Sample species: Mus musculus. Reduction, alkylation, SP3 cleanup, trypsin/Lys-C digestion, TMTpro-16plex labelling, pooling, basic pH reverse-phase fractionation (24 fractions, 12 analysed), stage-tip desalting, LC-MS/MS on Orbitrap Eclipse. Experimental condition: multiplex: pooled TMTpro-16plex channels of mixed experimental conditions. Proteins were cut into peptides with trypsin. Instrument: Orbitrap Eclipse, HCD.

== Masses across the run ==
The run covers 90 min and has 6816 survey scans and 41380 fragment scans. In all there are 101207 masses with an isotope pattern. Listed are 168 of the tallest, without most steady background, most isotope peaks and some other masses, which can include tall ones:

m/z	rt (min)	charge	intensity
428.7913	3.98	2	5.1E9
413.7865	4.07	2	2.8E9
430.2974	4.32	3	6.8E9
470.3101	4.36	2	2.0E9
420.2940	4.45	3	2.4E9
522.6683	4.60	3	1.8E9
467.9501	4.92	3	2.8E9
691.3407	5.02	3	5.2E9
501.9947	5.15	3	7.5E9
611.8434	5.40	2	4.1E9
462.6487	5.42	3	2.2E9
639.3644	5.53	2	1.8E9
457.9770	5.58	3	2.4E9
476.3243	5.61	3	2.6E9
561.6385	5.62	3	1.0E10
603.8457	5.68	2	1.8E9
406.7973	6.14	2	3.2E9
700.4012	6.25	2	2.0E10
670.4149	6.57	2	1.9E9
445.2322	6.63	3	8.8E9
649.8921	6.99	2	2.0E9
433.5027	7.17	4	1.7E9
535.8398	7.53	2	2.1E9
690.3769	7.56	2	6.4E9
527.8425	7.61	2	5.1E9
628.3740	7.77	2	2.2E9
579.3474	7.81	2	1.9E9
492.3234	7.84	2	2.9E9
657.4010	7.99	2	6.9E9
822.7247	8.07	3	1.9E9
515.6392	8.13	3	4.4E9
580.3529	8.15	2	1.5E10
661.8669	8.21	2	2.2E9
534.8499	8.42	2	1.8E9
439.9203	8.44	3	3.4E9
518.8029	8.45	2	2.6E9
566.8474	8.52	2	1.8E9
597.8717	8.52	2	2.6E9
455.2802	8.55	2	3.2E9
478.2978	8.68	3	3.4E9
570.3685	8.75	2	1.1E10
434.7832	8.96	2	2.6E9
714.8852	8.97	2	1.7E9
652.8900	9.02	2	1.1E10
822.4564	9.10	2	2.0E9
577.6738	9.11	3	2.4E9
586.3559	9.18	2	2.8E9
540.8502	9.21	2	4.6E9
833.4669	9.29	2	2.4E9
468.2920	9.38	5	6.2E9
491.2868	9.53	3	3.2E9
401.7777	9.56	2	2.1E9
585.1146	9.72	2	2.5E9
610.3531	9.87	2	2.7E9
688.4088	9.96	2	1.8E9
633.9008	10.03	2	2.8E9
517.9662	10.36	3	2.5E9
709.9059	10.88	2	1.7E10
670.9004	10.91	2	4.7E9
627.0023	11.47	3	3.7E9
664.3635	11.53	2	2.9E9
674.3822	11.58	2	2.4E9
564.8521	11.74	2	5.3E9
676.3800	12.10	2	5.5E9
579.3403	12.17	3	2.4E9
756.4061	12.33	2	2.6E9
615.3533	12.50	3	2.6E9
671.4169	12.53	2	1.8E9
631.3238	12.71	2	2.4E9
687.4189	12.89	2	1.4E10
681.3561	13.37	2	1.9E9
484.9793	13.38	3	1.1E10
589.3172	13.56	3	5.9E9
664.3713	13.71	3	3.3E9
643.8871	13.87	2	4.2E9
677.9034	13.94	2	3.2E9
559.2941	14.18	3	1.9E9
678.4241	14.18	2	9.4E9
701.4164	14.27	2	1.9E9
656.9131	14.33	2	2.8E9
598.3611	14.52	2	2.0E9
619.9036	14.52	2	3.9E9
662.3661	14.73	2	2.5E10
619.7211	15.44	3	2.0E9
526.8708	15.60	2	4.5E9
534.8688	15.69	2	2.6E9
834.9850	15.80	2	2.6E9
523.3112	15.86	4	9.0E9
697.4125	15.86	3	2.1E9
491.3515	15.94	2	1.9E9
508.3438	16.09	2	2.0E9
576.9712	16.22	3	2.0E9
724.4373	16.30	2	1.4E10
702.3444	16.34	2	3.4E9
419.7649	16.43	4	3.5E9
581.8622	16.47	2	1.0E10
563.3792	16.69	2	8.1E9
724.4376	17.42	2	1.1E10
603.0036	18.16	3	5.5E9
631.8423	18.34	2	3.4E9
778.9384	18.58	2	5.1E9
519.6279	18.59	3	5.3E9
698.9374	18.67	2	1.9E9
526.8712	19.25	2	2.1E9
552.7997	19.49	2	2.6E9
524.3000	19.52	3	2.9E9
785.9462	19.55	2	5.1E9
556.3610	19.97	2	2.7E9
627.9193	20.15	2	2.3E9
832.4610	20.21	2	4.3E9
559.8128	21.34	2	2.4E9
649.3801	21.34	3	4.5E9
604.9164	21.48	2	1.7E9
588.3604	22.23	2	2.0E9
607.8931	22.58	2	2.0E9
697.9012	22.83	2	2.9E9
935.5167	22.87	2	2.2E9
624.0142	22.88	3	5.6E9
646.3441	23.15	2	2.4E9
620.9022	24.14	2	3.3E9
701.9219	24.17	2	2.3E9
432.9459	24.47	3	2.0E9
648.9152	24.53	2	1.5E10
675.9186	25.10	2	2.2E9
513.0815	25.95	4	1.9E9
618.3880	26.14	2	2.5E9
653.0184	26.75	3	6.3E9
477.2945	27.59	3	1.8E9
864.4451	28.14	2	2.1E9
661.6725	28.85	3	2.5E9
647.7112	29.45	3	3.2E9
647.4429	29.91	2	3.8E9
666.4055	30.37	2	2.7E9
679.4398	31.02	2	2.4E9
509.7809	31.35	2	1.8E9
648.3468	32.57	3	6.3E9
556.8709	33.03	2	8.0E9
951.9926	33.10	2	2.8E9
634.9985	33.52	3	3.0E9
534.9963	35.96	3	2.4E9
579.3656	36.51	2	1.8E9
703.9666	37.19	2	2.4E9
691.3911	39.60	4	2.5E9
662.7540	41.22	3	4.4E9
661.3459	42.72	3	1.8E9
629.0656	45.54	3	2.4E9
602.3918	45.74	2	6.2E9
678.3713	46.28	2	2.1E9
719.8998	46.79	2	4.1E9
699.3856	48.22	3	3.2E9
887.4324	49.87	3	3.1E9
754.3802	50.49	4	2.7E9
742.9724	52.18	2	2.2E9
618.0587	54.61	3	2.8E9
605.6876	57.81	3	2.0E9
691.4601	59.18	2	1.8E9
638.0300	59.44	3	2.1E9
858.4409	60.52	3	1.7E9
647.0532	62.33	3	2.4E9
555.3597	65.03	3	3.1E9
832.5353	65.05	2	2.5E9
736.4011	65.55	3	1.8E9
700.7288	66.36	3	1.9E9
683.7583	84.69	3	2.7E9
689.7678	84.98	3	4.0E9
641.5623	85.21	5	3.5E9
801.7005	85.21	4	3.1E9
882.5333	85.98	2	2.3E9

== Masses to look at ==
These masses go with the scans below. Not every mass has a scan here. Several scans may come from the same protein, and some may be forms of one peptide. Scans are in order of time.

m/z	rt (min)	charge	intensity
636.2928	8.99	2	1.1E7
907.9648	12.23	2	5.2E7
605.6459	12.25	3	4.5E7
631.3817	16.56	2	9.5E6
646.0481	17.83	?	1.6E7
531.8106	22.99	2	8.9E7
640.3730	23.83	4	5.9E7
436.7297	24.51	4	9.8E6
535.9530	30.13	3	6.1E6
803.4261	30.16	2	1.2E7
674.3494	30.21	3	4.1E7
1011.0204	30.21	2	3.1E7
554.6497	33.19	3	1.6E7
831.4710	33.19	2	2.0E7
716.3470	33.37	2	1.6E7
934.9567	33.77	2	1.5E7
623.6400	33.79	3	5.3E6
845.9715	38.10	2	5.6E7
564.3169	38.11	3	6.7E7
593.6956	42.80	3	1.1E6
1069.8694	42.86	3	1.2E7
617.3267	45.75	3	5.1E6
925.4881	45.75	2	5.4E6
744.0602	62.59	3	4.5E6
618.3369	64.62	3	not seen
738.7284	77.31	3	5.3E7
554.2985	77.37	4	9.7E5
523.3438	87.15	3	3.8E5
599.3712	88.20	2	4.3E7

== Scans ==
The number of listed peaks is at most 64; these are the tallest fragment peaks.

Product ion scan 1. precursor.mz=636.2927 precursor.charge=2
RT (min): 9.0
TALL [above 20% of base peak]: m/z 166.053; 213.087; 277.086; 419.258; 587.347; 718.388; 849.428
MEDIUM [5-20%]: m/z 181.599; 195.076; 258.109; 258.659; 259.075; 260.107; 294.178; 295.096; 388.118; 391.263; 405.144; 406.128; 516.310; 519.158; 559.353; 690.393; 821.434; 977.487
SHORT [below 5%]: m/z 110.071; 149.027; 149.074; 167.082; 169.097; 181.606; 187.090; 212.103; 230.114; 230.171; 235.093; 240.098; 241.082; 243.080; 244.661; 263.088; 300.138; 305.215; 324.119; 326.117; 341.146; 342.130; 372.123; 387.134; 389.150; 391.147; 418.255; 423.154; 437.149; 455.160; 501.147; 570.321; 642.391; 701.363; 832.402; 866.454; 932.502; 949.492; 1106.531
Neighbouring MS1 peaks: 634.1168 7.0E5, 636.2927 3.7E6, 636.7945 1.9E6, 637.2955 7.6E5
Fragment matches: y1 = 166.053, internal PA = 169.097, internal QE-CO = 230.114, internal MM-CO = 235.093, internal QE-H2O = 240.098, internal QE = 258.109, internal MQ = 260.107, internal MM = 263.088, y2-H2O = 277.086, y2 = 295.096, internal PAM = 300.138, whole tag = 305.215, internal MQE = 389.150, internal MMQ = 391.147, a1 = 391.263, y3-H2O = 405.144, y3-NH3 = 406.128, b1 = 419.258, y3 = 423.154, b2 = 516.310, a3 = 559.353, b3-NH3 = 570.321, b3 = 587.347, a4 = 690.393, b4-NH3 = 701.363, b4 = 718.388, a5 = 821.434, b5-NH3 = 832.402, b5 = 849.428, a6 = 949.492, b6 = 977.487, b7 = 1106.531
ID: [TMTpro]-NPAMMQEM[Oxidation] (99%)

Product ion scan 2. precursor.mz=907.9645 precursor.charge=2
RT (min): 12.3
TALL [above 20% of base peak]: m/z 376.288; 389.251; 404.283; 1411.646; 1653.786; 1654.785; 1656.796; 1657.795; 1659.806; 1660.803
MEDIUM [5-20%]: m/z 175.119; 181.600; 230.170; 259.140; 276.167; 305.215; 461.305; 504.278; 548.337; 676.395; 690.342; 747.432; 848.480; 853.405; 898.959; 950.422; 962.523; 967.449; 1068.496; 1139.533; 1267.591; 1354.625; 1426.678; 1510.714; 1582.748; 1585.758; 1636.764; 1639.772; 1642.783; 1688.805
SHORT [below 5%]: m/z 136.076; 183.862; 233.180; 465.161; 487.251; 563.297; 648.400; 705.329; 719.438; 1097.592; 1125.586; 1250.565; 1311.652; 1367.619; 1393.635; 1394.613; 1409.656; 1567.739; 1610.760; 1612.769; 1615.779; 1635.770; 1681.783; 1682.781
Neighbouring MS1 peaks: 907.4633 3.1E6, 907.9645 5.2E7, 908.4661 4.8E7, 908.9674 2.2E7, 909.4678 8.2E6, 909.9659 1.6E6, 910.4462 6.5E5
Fragment matches: imm(Y) = 136.076, y1 = 175.119, y2-NH3 = 259.140, y2 = 276.167, whole tag = 305.215, a1 = 376.288, y3 = 389.251, b1 = 404.283, b2 = 461.305, internal YGED = 465.161, y4-NH3 = 487.251, y4 = 504.278, b3 = 548.337, a4 = 648.400, b4 = 676.395, y6 = 690.342, a5 = 719.438, b5 = 747.432, b6 = 848.480, y7 = 853.405, parent-H2O++ = 898.959, y8-NH3 = 950.422, b7 = 962.523, y8 = 967.449, y9 = 1068.496, a8 = 1097.592, b8 = 1125.586, y10 = 1139.533, y11-NH3 = 1250.565, y11 = 1267.591, b10 = 1311.652, y12 = 1354.625, y13-H2O = 1393.635, y13-NH3 = 1394.613, b11-NH3 = 1409.656, y13 = 1411.646, b11 = 1426.678
ID: [TMTpro]-VGSQATNYGEDLTR (99%)

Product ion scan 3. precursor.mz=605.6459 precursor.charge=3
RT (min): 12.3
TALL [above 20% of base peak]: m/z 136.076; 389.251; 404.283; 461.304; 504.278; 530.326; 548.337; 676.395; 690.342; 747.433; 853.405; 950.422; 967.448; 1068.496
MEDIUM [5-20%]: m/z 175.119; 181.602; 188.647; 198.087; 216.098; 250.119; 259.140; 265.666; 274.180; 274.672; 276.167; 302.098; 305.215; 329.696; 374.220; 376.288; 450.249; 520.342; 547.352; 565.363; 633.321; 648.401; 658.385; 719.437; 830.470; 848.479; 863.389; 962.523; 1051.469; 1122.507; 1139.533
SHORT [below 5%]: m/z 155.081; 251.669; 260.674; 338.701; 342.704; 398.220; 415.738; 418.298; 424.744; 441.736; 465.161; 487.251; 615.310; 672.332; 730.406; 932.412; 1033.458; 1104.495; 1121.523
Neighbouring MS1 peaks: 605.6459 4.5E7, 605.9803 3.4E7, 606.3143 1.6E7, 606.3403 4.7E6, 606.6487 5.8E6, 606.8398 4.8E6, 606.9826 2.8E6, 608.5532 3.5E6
Same neutral mass as scan 2, at another charge and at about the same time. Recurring here: scan 2's y2, y3, y4, y6, y7, y8, y9 and y10.
Fragment matches: imm(Y) = 136.076, y1 = 175.119, internal SQ-H2O = 198.087, internal SQ = 216.098, y2-NH3 = 259.140, y2 = 276.167, internal GED = 302.098, whole tag = 305.215, a1 = 376.288, y3 = 389.251, b1 = 404.283, b2 = 461.304, internal YGED = 465.161, y4-NH3 = 487.251, y4 = 504.278, a3 = 520.342, b3-H2O = 530.326, b3 = 548.337, y5-H2O = 615.310, y5 = 633.321, a4 = 648.401, b4-H2O = 658.385, y6-H2O = 672.332, b4 = 676.395, y6 = 690.342, a5 = 719.437, b5-NH3 = 730.406, b5 = 747.433, b6-H2O = 830.470, b6 = 848.479, y7 = 853.405, y8-NH3 = 950.422, b7 = 962.523, y8 = 967.448, y9-NH3 = 1051.469, y9 = 1068.496, y10-H2O = 1121.523, y10-NH3 = 1122.507, y10 = 1139.533
ID: [TMTpro]-VGSQATNYGEDLTR (99%)

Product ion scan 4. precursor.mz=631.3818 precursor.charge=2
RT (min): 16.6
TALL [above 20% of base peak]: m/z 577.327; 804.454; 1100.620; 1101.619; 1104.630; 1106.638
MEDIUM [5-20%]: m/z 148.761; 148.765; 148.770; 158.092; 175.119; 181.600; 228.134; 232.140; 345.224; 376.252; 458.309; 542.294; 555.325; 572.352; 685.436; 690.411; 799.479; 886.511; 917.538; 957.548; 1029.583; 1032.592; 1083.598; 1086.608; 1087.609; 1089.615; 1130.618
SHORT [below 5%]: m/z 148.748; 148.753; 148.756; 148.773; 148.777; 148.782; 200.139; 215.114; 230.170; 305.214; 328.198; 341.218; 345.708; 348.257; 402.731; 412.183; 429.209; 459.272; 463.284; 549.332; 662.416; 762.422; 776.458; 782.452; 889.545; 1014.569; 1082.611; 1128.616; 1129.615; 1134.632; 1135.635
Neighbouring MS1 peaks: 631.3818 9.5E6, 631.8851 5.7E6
Fragment matches: y1-NH3 = 158.092, y1 = 175.119, y2-NH3 = 215.114, y2 = 232.140, whole tag = 305.214, y3-NH3 = 328.198, internal LNL = 341.218, y3 = 345.224, a1 = 348.257, b1 = 376.252, internal SNLN = 429.209, y4 = 458.309, b2 = 463.284, a3 = 549.332, y5-NH3 = 555.325, y5 = 572.352, b3 = 577.327, a4 = 662.416, y6 = 685.436, b4 = 690.411, a5 = 776.458, y7-NH3 = 782.452, y7 = 799.479, b5 = 804.454, y8 = 886.511, a6 = 889.545, b6 = 917.538
ID: [TMTpro]-ASNLNLIGR (99%)

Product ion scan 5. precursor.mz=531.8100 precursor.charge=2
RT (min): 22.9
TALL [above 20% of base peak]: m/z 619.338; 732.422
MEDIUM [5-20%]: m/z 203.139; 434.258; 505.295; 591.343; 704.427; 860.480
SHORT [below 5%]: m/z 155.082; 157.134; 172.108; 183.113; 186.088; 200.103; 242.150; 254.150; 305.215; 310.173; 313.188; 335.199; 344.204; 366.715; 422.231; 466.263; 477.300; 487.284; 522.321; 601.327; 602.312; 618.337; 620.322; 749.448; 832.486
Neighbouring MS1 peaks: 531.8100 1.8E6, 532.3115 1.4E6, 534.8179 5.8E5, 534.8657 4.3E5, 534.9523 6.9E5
Fragment matches: internal QA-CO = 172.108, internal AN = 186.088, internal QA = 200.103, y2 = 203.139, internal LQ = 242.150, whole tag = 305.215, y3-H2O = 313.188, b1 = 434.258, a2 = 477.300, b2-H2O = 487.284, b2 = 505.295, a3 = 591.343, b3-H2O = 601.327, b3-NH3 = 602.312, b3 = 619.338, a4 = 704.427, b4 = 732.422, a5 = 832.486, b5 = 860.480
ID: [TMTpro]-EANLQAL (98%)

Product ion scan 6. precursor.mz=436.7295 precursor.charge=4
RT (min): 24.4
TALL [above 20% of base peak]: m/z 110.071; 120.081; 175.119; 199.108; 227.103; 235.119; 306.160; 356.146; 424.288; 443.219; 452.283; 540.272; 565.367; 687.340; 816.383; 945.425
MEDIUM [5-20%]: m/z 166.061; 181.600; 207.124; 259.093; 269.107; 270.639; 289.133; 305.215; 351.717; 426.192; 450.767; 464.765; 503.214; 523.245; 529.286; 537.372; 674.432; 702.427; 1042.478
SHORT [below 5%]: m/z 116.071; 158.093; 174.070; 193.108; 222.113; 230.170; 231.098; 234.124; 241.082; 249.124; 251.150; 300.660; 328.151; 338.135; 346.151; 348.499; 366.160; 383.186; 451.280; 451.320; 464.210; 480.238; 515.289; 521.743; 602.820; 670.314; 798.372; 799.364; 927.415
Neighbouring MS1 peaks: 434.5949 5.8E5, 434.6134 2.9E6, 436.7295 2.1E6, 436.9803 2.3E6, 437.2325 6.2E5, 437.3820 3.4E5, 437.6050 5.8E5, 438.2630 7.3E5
Fragment matches: imm(H) = 110.071, imm(F) = 120.081, y1-NH3 = 158.093, y1 = 175.119, internal PE-CO = 199.108, internal HP-CO = 207.124, y3++ = 222.113, internal PE = 227.103, internal EE-CO = 231.098, internal HP = 235.119, internal EE-H2O = 241.082, internal LH = 251.150, internal EE = 259.093, internal HM = 269.107, y4++ = 270.639, y2-NH3 = 289.133, whole tag = 305.215, y2 = 306.160, internal PEE-H2O = 338.135, b3++ = 351.717, internal PEE = 356.146, internal PHM = 366.160, a1 = 424.288, y3-NH3 = 426.192, y3 = 443.219, b1 = 452.283, y7-H2O++ = 464.210, b5++ = 464.765, internal PEEF = 503.214, y8++ = 521.743, y4-NH3 = 523.245, b6++ = 529.286, a2 = 537.372, y4 = 540.272, b2 = 565.367, b7++ = 602.820, y5-NH3 = 670.314, a3 = 674.432, y5 = 687.340, b3 = 702.427, y6-H2O = 798.372, y6-NH3 = 799.364, y6 = 816.383, y7-H2O = 927.415, y7 = 945.425, y8 = 1042.478
ID: [TMTpro]-FLHPEEFPHMR (99%)

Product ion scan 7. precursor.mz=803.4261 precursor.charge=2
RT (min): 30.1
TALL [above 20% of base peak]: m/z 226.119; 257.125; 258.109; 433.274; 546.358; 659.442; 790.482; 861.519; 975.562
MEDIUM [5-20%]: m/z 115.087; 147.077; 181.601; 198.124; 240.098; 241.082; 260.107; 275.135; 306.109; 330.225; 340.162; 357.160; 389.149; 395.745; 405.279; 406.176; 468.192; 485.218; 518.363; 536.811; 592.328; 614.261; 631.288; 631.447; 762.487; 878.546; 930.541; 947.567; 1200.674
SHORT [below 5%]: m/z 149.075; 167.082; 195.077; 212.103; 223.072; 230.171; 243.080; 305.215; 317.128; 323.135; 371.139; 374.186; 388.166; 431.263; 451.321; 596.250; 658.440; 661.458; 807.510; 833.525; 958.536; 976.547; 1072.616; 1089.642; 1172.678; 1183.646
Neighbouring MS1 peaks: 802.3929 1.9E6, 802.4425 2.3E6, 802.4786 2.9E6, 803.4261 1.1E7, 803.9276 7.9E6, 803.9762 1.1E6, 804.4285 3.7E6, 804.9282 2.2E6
Fragment matches: y1 = 147.077, internal PQ-CO = 198.124, internal NP = 212.103, internal PQ = 226.119, y2-H2O = 257.125, y2-NH3 = 258.109, internal QM = 260.107, y2 = 275.135, whole tag = 305.215, internal MAN = 317.128, internal NPQ = 340.162, internal PQM = 357.160, y3-H2O = 388.166, y3-NH3 = 389.149, a1 = 405.279, y3 = 406.176, b1 = 433.274, internal PQMQ = 485.218, a2 = 518.363, b2 = 546.358, y5-NH3 = 614.261, y5 = 631.288, a3 = 631.447, b3 = 659.442, a4 = 762.487, b4 = 790.482, a5 = 833.525, b5 = 861.519, a6 = 947.567, b6-NH3 = 958.536, b6 = 975.562, b7 = 1072.616, a8 = 1172.678, b8-NH3 = 1183.646, b8 = 1200.674
ID: [TMTpro]-QLIMANPQMQQ (99%)

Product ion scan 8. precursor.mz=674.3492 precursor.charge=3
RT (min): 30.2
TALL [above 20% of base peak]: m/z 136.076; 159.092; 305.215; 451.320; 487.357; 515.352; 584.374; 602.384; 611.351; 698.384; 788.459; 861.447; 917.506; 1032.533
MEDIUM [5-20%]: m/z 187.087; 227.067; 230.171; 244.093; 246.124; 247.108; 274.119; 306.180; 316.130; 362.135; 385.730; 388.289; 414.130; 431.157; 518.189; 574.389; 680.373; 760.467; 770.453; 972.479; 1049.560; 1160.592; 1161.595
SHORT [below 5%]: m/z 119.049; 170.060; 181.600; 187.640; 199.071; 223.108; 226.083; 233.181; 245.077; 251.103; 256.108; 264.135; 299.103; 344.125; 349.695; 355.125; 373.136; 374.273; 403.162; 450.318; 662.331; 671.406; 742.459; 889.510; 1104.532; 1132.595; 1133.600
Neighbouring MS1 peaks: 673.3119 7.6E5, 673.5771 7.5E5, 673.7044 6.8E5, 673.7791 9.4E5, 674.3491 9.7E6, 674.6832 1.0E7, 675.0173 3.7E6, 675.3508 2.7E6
Fragment matches: imm(Y) = 136.076, imm(W) = 159.092, internal YS-CO = 223.108, internal ED-H2O = 227.067, internal DQ = 244.093, internal ED = 245.077, internal SW-CO = 246.124, internal YS = 251.103, internal SW-H2O = 256.108, internal SW = 274.119, whole tag = 305.215, y2++ = 306.180, internal WE = 316.130, y3++ = 349.695, internal EDQ-H2O = 355.125, internal EDQ = 373.136, a1 = 374.273, internal SWE = 403.162, internal WED = 431.157, y1 = 451.320, a2 = 487.357, b2 = 515.352, internal SWED = 518.189, a3 = 574.389, b3-H2O = 584.374, b3 = 602.384, y2 = 611.351, y3-H2O = 680.373, y3 = 698.384, a4 = 760.467, b4-H2O = 770.453, b4 = 788.459, y4 = 861.447, a5 = 889.510, b5 = 917.506, y5-NH3 = 972.479, b6 = 1032.533, y6 = 1104.532, a7 = 1132.595, a7 13C = 1133.600, b7 = 1160.592, b7 13C = 1161.595
ID: [TMTpro]-PISWEDQYSC[Carbamidomethyl]K[TMTpro] (99%)

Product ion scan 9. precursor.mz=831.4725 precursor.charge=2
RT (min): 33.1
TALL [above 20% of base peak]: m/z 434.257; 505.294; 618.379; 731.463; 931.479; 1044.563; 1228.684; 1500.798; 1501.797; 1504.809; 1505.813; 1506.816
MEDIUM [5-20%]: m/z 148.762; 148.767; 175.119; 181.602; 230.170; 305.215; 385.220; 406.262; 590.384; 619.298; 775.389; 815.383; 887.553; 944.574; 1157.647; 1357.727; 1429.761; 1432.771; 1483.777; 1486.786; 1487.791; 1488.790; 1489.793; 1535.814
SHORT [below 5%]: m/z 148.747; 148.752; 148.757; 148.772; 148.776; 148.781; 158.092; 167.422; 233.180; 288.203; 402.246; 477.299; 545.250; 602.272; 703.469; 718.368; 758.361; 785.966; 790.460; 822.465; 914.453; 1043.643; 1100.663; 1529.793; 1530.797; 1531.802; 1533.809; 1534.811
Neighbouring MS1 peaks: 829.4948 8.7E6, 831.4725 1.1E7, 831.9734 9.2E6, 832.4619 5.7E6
Fragment matches: y1-NH3 = 158.092, y1 = 175.119, y2 = 288.203, whole tag = 305.215, y3-NH3 = 385.220, y3 = 402.246, a1 = 406.262, b1 = 434.257, a2 = 477.299, b2 = 505.294, y4-NH3 = 545.250, a3 = 590.384, y5-NH3 = 602.272, b3 = 618.379, y5 = 619.298, a4 = 703.469, y6 = 718.368, b4 = 731.463, y7-NH3 = 758.361, y7 = 775.389, y8-NH3 = 815.383, parent-H2O++ = 822.465, b6 = 887.553, y9-NH3 = 914.453, y9 = 931.479, b7 = 944.574, b8 = 1043.643, y10 = 1044.563, b9 = 1100.663, y11 = 1157.647, y12 = 1228.684
ID: [TMTpro]-EALIVGGVGC[Carbamidomethyl]NLR (99%)

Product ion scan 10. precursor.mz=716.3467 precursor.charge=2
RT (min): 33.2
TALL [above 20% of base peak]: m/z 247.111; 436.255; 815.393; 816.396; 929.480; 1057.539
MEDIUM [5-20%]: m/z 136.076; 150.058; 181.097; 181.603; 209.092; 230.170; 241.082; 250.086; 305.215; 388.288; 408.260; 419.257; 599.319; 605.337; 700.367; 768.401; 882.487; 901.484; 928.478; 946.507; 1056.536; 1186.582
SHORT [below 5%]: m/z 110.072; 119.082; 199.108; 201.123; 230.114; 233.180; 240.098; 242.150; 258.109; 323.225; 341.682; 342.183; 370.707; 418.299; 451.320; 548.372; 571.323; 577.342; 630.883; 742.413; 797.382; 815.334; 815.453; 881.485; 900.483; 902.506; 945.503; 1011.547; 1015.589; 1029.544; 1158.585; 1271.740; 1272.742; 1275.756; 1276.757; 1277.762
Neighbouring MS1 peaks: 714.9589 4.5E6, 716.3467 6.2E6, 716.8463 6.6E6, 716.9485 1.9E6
Fragment matches: imm(Y) = 136.076, y1 = 150.058, internal QE-CO = 230.114, internal QE-H2O = 240.098, internal IQ = 242.150, y2 = 247.111, internal QE = 258.109, whole tag = 305.215, a1 = 408.260, b1 = 436.255, a2 = 571.323, b2 = 599.319, b3 = 700.367, b4-H2O = 797.382, b4 = 815.393, a5 = 900.483, b5 = 928.478, b6 = 1056.536
ID: [TMTpro]-MYTDIQEPM (99%)

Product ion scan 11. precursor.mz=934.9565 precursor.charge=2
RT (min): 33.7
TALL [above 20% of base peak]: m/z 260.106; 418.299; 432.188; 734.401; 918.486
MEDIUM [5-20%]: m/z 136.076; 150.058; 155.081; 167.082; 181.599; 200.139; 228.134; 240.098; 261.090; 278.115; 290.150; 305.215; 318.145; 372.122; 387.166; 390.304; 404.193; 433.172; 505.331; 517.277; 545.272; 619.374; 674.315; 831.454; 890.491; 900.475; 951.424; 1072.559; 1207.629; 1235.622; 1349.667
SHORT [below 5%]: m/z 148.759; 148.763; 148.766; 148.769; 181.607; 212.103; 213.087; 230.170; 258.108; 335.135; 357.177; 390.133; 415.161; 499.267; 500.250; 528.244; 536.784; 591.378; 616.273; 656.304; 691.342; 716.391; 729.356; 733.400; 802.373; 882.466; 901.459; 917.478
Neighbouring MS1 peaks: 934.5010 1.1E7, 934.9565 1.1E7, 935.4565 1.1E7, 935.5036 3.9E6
Fragment matches: imm(Y) = 136.076, y1 = 150.058, internal PG = 155.081, internal NI-CO = 200.139, internal DP = 213.087, internal NI = 228.134, internal EQ-H2O = 240.098, internal EQ = 258.108, y2-H2O = 260.106, y2-NH3 = 261.090, y2 = 278.115, whole tag = 305.215, internal PGY = 318.145, internal GYN = 335.135, internal NIE = 357.177, y3-NH3 = 390.133, a1 = 390.304, b1 = 418.299, internal PGYN = 432.188, b2 = 505.331, internal PGYNI = 545.272, a3 = 591.378, y5-H2O = 616.273, b3 = 619.374, internal PGYNIE = 674.315, b4-H2O = 716.391, b4 = 734.401, b5 = 831.454, a6 = 890.491, b6-H2O = 900.475, b6-NH3 = 901.459, b6 = 918.486, y8 = 951.424, b8 = 1072.559, a9 = 1207.629, b9 = 1235.622, b10 = 1349.667
ID: [TMTpro]-ISNDPSPGYNIEQM (99%)

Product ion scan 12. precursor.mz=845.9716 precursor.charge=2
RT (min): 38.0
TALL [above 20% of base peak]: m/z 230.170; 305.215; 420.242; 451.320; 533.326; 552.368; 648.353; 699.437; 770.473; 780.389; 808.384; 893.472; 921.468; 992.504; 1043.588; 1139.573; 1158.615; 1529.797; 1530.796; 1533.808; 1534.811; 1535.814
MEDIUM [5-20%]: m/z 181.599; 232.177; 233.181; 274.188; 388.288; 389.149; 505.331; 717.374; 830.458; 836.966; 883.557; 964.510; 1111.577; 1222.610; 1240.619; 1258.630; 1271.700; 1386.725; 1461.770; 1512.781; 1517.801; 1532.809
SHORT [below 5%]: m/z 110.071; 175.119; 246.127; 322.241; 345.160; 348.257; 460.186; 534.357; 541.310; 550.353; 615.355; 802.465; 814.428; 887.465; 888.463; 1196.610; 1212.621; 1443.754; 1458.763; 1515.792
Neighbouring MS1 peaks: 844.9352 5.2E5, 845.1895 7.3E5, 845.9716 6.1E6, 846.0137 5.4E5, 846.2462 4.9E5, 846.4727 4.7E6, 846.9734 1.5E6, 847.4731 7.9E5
Fragment matches: whole tag = 305.215, internal C[Carbamidomethyl]IA = 345.160, internal IDC[Carbamidomethyl] = 389.149, b1 = 420.242, y1 = 451.320, internal DC[Carbamidomethyl]IA = 460.186, a2 = 505.331, b2 = 533.326, y2-H2O = 534.357, y2 = 552.368, b3 = 648.353, y3 = 699.437, y4 = 770.473, a4 = 780.389, b4 = 808.384, parent-H2O++ = 836.966, y5 = 883.557, a5 = 893.472, b5 = 921.468, a6 = 964.510, b6 = 992.504, y6 = 1043.588, a7 = 1111.577, b7 = 1139.573, y7 = 1158.615, a8 = 1212.621, b8-H2O = 1222.610, b8 = 1240.619, y8 = 1271.700
ID: [TMTpro]-DIDC[Carbamidomethyl]IAFTK[TMTpro] (99%)

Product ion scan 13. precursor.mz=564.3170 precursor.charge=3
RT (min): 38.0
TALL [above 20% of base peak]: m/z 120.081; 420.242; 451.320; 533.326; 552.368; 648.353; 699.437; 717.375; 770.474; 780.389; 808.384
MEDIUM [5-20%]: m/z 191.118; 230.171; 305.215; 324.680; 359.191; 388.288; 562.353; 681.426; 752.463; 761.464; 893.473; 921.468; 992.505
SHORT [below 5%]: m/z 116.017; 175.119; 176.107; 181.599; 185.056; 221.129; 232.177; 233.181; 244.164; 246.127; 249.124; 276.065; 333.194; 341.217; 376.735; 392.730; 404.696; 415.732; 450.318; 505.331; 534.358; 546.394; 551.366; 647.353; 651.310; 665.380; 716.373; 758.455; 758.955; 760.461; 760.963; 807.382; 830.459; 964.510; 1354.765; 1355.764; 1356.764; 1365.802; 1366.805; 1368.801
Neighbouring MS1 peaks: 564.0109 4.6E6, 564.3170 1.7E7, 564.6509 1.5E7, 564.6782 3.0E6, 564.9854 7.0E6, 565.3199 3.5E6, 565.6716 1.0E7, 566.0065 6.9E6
The same neutral mass as scan 12, in a different charge state and at about the same time. The peaks in common include that scan's b3, b4, b5, b6, y1, y2, y3 and y4.
Fragment matches: imm(F) = 120.081, internal FT-CO = 221.129, internal FT = 249.124, internal DC[Carbamidomethyl] = 276.065, whole tag = 305.215, y3-H2O++ = 341.217, y4-H2O++ = 376.735, b1 = 420.242, y1 = 451.320, a2 = 505.331, b2 = 533.326, y2-H2O = 534.358, y2 = 552.368, b3 = 648.353, y3-H2O = 681.426, y3 = 699.437, y4-H2O = 752.463, y4 = 770.474, a4 = 780.389, b4 = 808.384, a5 = 893.473, b5 = 921.468, a6 = 964.510, b6 = 992.505
ID: [TMTpro]-DIDC[Carbamidomethyl]IAFTK[TMTpro] (99%)

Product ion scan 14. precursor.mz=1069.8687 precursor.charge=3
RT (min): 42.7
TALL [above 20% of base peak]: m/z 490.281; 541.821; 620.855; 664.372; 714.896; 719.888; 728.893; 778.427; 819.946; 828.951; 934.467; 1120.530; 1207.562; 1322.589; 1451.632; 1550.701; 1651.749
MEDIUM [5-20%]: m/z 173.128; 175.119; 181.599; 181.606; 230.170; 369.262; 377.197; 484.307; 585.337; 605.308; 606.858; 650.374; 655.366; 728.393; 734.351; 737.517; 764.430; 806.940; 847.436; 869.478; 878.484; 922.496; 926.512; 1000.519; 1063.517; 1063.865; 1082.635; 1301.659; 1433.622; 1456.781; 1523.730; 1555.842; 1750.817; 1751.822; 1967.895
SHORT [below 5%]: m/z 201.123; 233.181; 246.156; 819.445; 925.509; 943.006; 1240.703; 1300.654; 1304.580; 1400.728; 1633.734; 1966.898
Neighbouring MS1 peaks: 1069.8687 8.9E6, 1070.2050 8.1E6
Fragment matches: internal VT-CO = 173.128, y1 = 175.119, internal VT = 201.123, y2 = 246.156, b1++ = 369.262, y3 = 377.197, b3++ = 484.307, y4 = 490.281, b4++ = 541.821, b5++ = 585.337, y5 = 605.308, b6++ = 620.855, b7-H2O++ = 655.366, b7++ = 664.372, b8-H2O++ = 719.888, b8++ = 728.893, y6 = 734.351, b1 = 737.517, b9++ = 778.427, b10-H2O++ = 819.946, b10++ = 828.951, y7 = 847.436, b11-H2O++ = 869.478, b11++ = 878.484, y8 = 934.467, b12++ = 943.006, b13++ = 1000.519, y9 = 1063.517, parent-NH3+++ = 1063.865, b4 = 1082.635, y10 = 1120.530, y11 = 1207.562, b6 = 1240.703, b19++ = 1301.659, y12-H2O = 1304.580, y12 = 1322.589, y13-H2O = 1433.622, y13 = 1451.632, b8 = 1456.781, y14 = 1550.701, b9 = 1555.842, y15-H2O = 1633.734, y15 = 1651.749, y16 = 1750.817, y16 13C = 1751.822, y18 = 1966.898, y18 13C = 1967.895
ID: [TMTpro]-K[TMTpro]TEDSASEVTVEDSGESLEDLMAR as its M+1 isotope (90%)

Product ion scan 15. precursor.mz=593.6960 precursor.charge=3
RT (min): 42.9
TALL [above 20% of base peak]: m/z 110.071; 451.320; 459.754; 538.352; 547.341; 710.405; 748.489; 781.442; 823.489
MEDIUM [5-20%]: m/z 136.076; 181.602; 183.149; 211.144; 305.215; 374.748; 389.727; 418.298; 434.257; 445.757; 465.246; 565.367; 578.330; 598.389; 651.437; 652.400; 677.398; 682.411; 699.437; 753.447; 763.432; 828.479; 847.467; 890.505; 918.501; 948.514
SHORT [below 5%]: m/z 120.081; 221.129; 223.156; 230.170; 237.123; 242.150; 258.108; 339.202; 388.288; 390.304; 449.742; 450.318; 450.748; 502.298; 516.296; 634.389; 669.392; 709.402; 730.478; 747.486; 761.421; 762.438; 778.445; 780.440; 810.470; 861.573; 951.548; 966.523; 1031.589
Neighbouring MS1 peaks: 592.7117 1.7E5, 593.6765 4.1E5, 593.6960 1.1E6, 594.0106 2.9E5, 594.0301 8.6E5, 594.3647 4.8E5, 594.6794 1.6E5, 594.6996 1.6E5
Fragment matches: imm(H) = 110.071, imm(F) = 120.081, internal LP-CO = 183.149, internal LP = 211.144, whole tag = 305.215, y4++ = 374.748, a1 = 390.304, b1 = 418.298, b5-H2O++ = 450.748, y1 = 451.320, b5++ = 459.754, b6++ = 516.296, y2 = 538.352, b2 = 565.367, b3-H2O = 634.389, y3 = 651.437, b3 = 652.400, y4-H2O = 730.478, y4 = 748.489, a4 = 753.447, b4-H2O = 763.432, b4 = 781.442, y5 = 861.573, a5 = 890.505, b5 = 918.501, b6 = 1031.589
ID: [TMTpro]-IFSEHLPLSK[TMTpro] (99%)

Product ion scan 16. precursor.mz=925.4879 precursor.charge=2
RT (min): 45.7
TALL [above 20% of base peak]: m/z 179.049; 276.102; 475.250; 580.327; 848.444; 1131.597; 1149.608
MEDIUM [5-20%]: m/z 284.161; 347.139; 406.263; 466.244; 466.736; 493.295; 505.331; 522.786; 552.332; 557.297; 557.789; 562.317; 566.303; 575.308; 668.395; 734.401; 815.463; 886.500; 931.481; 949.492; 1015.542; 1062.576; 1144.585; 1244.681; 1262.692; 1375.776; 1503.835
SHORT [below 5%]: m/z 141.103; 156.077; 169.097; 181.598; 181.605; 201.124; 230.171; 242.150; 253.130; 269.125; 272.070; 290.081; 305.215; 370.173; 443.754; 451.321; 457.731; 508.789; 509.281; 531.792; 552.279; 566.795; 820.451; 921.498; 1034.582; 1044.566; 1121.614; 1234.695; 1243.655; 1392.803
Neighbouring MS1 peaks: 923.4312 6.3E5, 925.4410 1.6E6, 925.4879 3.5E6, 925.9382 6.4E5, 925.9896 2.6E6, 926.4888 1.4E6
Fragment matches: internal AP-CO = 141.103, internal AP = 169.097, y1 = 179.049, internal LS = 201.124, internal LQ = 242.150, internal PGN = 269.125, y2 = 276.102, whole tag = 305.215, y3 = 347.139, internal PGNT = 370.173, b1 = 406.263, b2 = 493.295, a3 = 552.332, b3-H2O = 562.317, b3 = 580.327, b5 = 734.401, a6 = 820.451, b6 = 848.444, a7 = 921.498, b7-H2O = 931.481, b7 = 949.492, a8 = 1034.582, b8-H2O = 1044.566, b8 = 1062.576, a9 = 1121.614, b9-H2O = 1131.597, b9 = 1149.608, a10 = 1234.695, b10-H2O = 1244.681, b10 = 1262.692, b11 = 1375.776, b12 = 1503.835
ID: [TMTpro]-TSSPGNTLSLLQAPC[Carbamidomethyl] (99%)

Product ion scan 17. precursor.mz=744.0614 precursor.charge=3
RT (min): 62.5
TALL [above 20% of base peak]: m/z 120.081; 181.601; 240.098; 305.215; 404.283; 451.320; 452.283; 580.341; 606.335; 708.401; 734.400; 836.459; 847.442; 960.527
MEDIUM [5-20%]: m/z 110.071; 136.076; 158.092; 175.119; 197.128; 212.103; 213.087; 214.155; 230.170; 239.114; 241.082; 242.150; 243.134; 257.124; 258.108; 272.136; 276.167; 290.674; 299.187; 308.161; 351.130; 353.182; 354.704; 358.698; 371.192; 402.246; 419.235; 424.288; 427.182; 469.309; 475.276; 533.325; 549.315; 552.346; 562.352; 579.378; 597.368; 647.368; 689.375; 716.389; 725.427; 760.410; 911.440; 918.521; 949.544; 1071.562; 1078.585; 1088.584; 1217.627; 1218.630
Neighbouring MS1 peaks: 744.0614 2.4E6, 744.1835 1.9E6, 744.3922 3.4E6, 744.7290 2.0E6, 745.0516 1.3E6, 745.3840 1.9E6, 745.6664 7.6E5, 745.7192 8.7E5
Fragment matches: imm(F) = 120.081, y1-NH3 = 158.092, y1 = 175.119, y2-NH3 = 272.136, whole tag = 305.215, internal QLE-H2O = 353.182, internal QLE = 371.192, y3 = 402.246, a1 = 424.288, b1 = 452.283, y4 = 549.315, a2 = 552.346, b2 = 580.341, y5 = 606.335, y6-CH4SO = 689.375, b3 = 708.401, y7-CH4SO = 760.410, b4 = 836.459, y8-CH4SO = 847.442, y8 = 911.440, b5 = 949.544, y9-CH4SO = 960.527, b6 = 1078.585, y10-CH4SO = 1088.584, y11-CH4SO = 1217.627, y11-CH4SO 13C = 1218.630
ID: [TMTpro]-FQQQLEQLSAM[Oxidation]GFLNR (99%)

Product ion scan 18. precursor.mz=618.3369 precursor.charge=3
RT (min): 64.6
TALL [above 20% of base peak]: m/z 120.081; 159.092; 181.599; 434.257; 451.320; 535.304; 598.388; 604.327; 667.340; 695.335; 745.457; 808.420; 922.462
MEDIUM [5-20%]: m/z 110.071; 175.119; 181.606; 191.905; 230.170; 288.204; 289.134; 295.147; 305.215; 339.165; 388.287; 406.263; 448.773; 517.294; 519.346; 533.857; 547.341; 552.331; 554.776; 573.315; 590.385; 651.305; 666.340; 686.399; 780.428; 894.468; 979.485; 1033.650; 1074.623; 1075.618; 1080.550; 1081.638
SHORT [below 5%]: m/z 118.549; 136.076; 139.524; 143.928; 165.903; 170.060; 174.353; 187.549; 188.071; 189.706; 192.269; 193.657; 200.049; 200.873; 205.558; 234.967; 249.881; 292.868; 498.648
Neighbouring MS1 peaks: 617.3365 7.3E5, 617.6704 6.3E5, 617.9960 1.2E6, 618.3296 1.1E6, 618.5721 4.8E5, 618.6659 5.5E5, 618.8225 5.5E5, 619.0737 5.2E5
Fragment matches: imm(F) = 120.081, imm(W) = 159.092, internal FF = 295.147, whole tag = 305.215, a1 = 406.263, b1 = 434.257, y1 = 451.320, b2-H2O = 517.294, b2 = 535.304, y2 = 598.388, a3 = 667.340, b3 = 695.335, y3 = 745.457, a4 = 780.428, b4 = 808.420, a5 = 894.468, b5 = 922.462
ID: [TMTpro]-ETC[Carbamidomethyl]LNWFFK[TMTpro] (99%)

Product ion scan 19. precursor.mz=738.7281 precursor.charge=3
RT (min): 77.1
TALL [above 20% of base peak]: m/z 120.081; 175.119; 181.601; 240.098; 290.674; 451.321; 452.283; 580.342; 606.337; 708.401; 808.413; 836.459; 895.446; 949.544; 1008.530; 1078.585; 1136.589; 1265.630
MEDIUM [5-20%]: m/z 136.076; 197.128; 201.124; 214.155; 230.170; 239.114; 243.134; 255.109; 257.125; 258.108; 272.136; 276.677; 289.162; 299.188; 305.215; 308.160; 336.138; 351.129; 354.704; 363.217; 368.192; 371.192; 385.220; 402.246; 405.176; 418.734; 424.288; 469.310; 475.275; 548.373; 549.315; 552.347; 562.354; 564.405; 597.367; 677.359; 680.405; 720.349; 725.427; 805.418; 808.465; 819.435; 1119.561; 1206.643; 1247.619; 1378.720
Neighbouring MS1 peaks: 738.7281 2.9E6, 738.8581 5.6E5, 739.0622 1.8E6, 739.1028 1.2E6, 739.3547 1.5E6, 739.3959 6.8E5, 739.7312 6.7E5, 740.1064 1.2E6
Relative to scan 17, the neutral mass is about 16.00 Da lighter. The peaks in common include scan 17's b3, b4, b5, b6, y1, y3, y4 and y5. Moved by the same mass: that scan's y8 to 895.446.
Fragment matches: imm(F) = 120.081, y1 = 175.119, internal LS = 201.124, internal EQ-H2O = 240.098, internal LE = 243.134, internal QQ = 257.125, internal EQ = 258.108, y2-NH3 = 272.136, y2 = 289.162, whole tag = 305.215, internal MGF = 336.138, internal QLE = 371.192, y3-NH3 = 385.220, y3 = 402.246, a1 = 424.288, b1 = 452.283, y4 = 549.315, a2 = 552.347, b2 = 580.342, y5 = 606.337, a3 = 680.405, b3 = 708.401, y6-NH3 = 720.349, y7 = 808.413, a4 = 808.465, b4-NH3 = 819.435, b4 = 836.459, y8 = 895.446, b5 = 949.544, y9 = 1008.530, b6 = 1078.585, y10-NH3 = 1119.561, y10 = 1136.589, b7 = 1206.643, y11-H2O = 1247.619, y11 = 1265.630, y12 = 1378.720
ID: [TMTpro]-FQQQLEQLSAMGFLNR (99%)

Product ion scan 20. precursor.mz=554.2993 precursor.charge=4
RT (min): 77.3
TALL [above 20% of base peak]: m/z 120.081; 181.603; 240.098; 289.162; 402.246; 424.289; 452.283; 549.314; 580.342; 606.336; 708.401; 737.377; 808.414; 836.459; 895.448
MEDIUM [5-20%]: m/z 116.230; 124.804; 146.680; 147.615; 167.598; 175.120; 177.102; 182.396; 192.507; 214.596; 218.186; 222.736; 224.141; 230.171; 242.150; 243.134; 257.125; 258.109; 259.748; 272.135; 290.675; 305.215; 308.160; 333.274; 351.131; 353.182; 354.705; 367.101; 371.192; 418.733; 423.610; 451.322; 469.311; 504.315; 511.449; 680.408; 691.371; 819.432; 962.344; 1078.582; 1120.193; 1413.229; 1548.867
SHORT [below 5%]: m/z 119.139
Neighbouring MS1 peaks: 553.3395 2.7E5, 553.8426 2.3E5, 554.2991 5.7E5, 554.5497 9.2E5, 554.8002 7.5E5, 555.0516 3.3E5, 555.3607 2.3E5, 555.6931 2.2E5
The same neutral mass as scan 19, in a different charge state and at about the same time. Shared peaks include scan 19's b6, y1, y2, y3, y4, y5, y7 and y8.
Fragment matches: imm(F) = 120.081, y1 = 175.120, internal EQ-H2O = 240.098, internal QL = 242.150, internal LE = 243.134, internal QQ = 257.125, internal EQ = 258.109, y2-NH3 = 272.135, y2 = 289.162, whole tag = 305.215, internal QLE-H2O = 353.182, internal QLE = 371.192, y3 = 402.246, a1 = 424.289, b1 = 452.283, y4 = 549.314, b2 = 580.342, y5 = 606.336, a3 = 680.408, b3-NH3 = 691.371, b3 = 708.401, y6 = 737.377, y7 = 808.414, b4-NH3 = 819.432, b4 = 836.459, y8 = 895.448, b6 = 1078.582
ID: [TMTpro]-FQQQLEQLSAMGFLNR (99%)

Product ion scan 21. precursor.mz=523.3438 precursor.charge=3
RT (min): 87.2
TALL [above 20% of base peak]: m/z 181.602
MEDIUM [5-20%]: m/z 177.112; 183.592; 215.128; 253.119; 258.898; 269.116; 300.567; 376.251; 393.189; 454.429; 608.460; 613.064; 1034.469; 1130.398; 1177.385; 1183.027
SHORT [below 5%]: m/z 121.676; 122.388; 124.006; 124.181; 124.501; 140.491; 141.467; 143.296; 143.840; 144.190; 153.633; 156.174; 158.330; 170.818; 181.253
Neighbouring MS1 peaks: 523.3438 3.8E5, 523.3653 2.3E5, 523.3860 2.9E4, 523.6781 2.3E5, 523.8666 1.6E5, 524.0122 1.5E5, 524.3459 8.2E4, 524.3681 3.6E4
Fragment matches: no assignments
ID: no peptide assigned

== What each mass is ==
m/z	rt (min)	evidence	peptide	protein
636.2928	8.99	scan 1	[TMTpro]-NPAMMQEM[Oxidation]	Ubqln1 (or a close relative)
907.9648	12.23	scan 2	[TMTpro]-VGSQATNYGEDLTR	Rcn3
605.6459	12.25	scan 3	[TMTpro]-VGSQATNYGEDLTR	Rcn3
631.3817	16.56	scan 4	[TMTpro]-ASNLNLIGR	Crbn
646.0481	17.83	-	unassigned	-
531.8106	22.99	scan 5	[TMTpro]-EANLQAL	Ubqln1 (or a close relative)
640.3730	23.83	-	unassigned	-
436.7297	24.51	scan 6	[TMTpro]-FLHPEEFPHMR	Rcn3
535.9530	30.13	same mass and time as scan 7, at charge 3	[TMTpro]-QLIMANPQMQQ	Ubqln1 (or a close relative)
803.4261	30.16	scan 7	[TMTpro]-QLIMANPQMQQ	Ubqln1 (or a close relative)
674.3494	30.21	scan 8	[TMTpro]-PISWEDQYSC[Carbamidomethyl]K[TMTpro]	Crbn
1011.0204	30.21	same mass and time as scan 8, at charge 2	[TMTpro]-PISWEDQYSC[Carbamidomethyl]K[TMTpro]	Crbn
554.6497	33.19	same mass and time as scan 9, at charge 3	[TMTpro]-EALIVGGVGC[Carbamidomethyl]NLR	Osgep
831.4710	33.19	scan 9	[TMTpro]-EALIVGGVGC[Carbamidomethyl]NLR	Osgep
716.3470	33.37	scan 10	[TMTpro]-MYTDIQEPM	Ubqln1 (or a close relative)
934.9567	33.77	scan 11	[TMTpro]-ISNDPSPGYNIEQM	Osgep
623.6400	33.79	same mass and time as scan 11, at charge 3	[TMTpro]-ISNDPSPGYNIEQM	Osgep
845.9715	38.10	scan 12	[TMTpro]-DIDC[Carbamidomethyl]IAFTK[TMTpro]	Osgep
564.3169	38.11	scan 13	[TMTpro]-DIDC[Carbamidomethyl]IAFTK[TMTpro]	Osgep
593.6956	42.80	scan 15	[TMTpro]-IFSEHLPLSK[TMTpro]	Dis3
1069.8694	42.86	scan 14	[TMTpro]-K[TMTpro]TEDSASEVTVEDSGESLEDLMAR as its M+1 isotope	Uba5
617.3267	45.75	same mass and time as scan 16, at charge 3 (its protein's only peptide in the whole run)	[TMTpro]-TSSPGNTLSLLQAPC[Carbamidomethyl]	Mtmr3 (rests on one peptide)
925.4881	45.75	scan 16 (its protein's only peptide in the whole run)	[TMTpro]-TSSPGNTLSLLQAPC[Carbamidomethyl]	Mtmr3 (rests on one peptide)
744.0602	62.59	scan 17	[TMTpro]-FQQQLEQLSAM[Oxidation]GFLNR	Ubqln1
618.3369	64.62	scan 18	[TMTpro]-ETC[Carbamidomethyl]LNWFFK[TMTpro]	Vps35l
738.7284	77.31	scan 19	[TMTpro]-FQQQLEQLSAMGFLNR	Ubqln1
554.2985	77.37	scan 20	[TMTpro]-FQQQLEQLSAMGFLNR	Ubqln1
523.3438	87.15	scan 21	unassigned	-
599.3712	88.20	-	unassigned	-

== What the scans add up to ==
- Scans 1, 5, 7, 10, 17, 19 and 20: 5 peptides of Ubiquilin-1 (Ubqln1, Q8R317). These scans cover residues 198-208, 235-242, 266-274 and 540-562 of its 582 residues. 4 of the peptides could also come from a close relative.
- Scans 2, 3 and 6: 2 peptides of Reticulocalbin-3 (Rcn3, Q8BH97). These scans cover residues 191-201 and 310-323 of its 328 residues.
- Scans 4 and 8: 2 peptides of Protein cereblon (Crbn, Q8C7D2). These scans cover residues 215-225 and 368-376 of its 445 residues.
- Scans 9, 11, 12 and 13: 3 peptides of tRNA N6-adenosine threonylcarbamoyltransferase (Osgep, Q8BWU5). These scans cover residues 70-78, 170-183 and 256-268 of its 335 residues.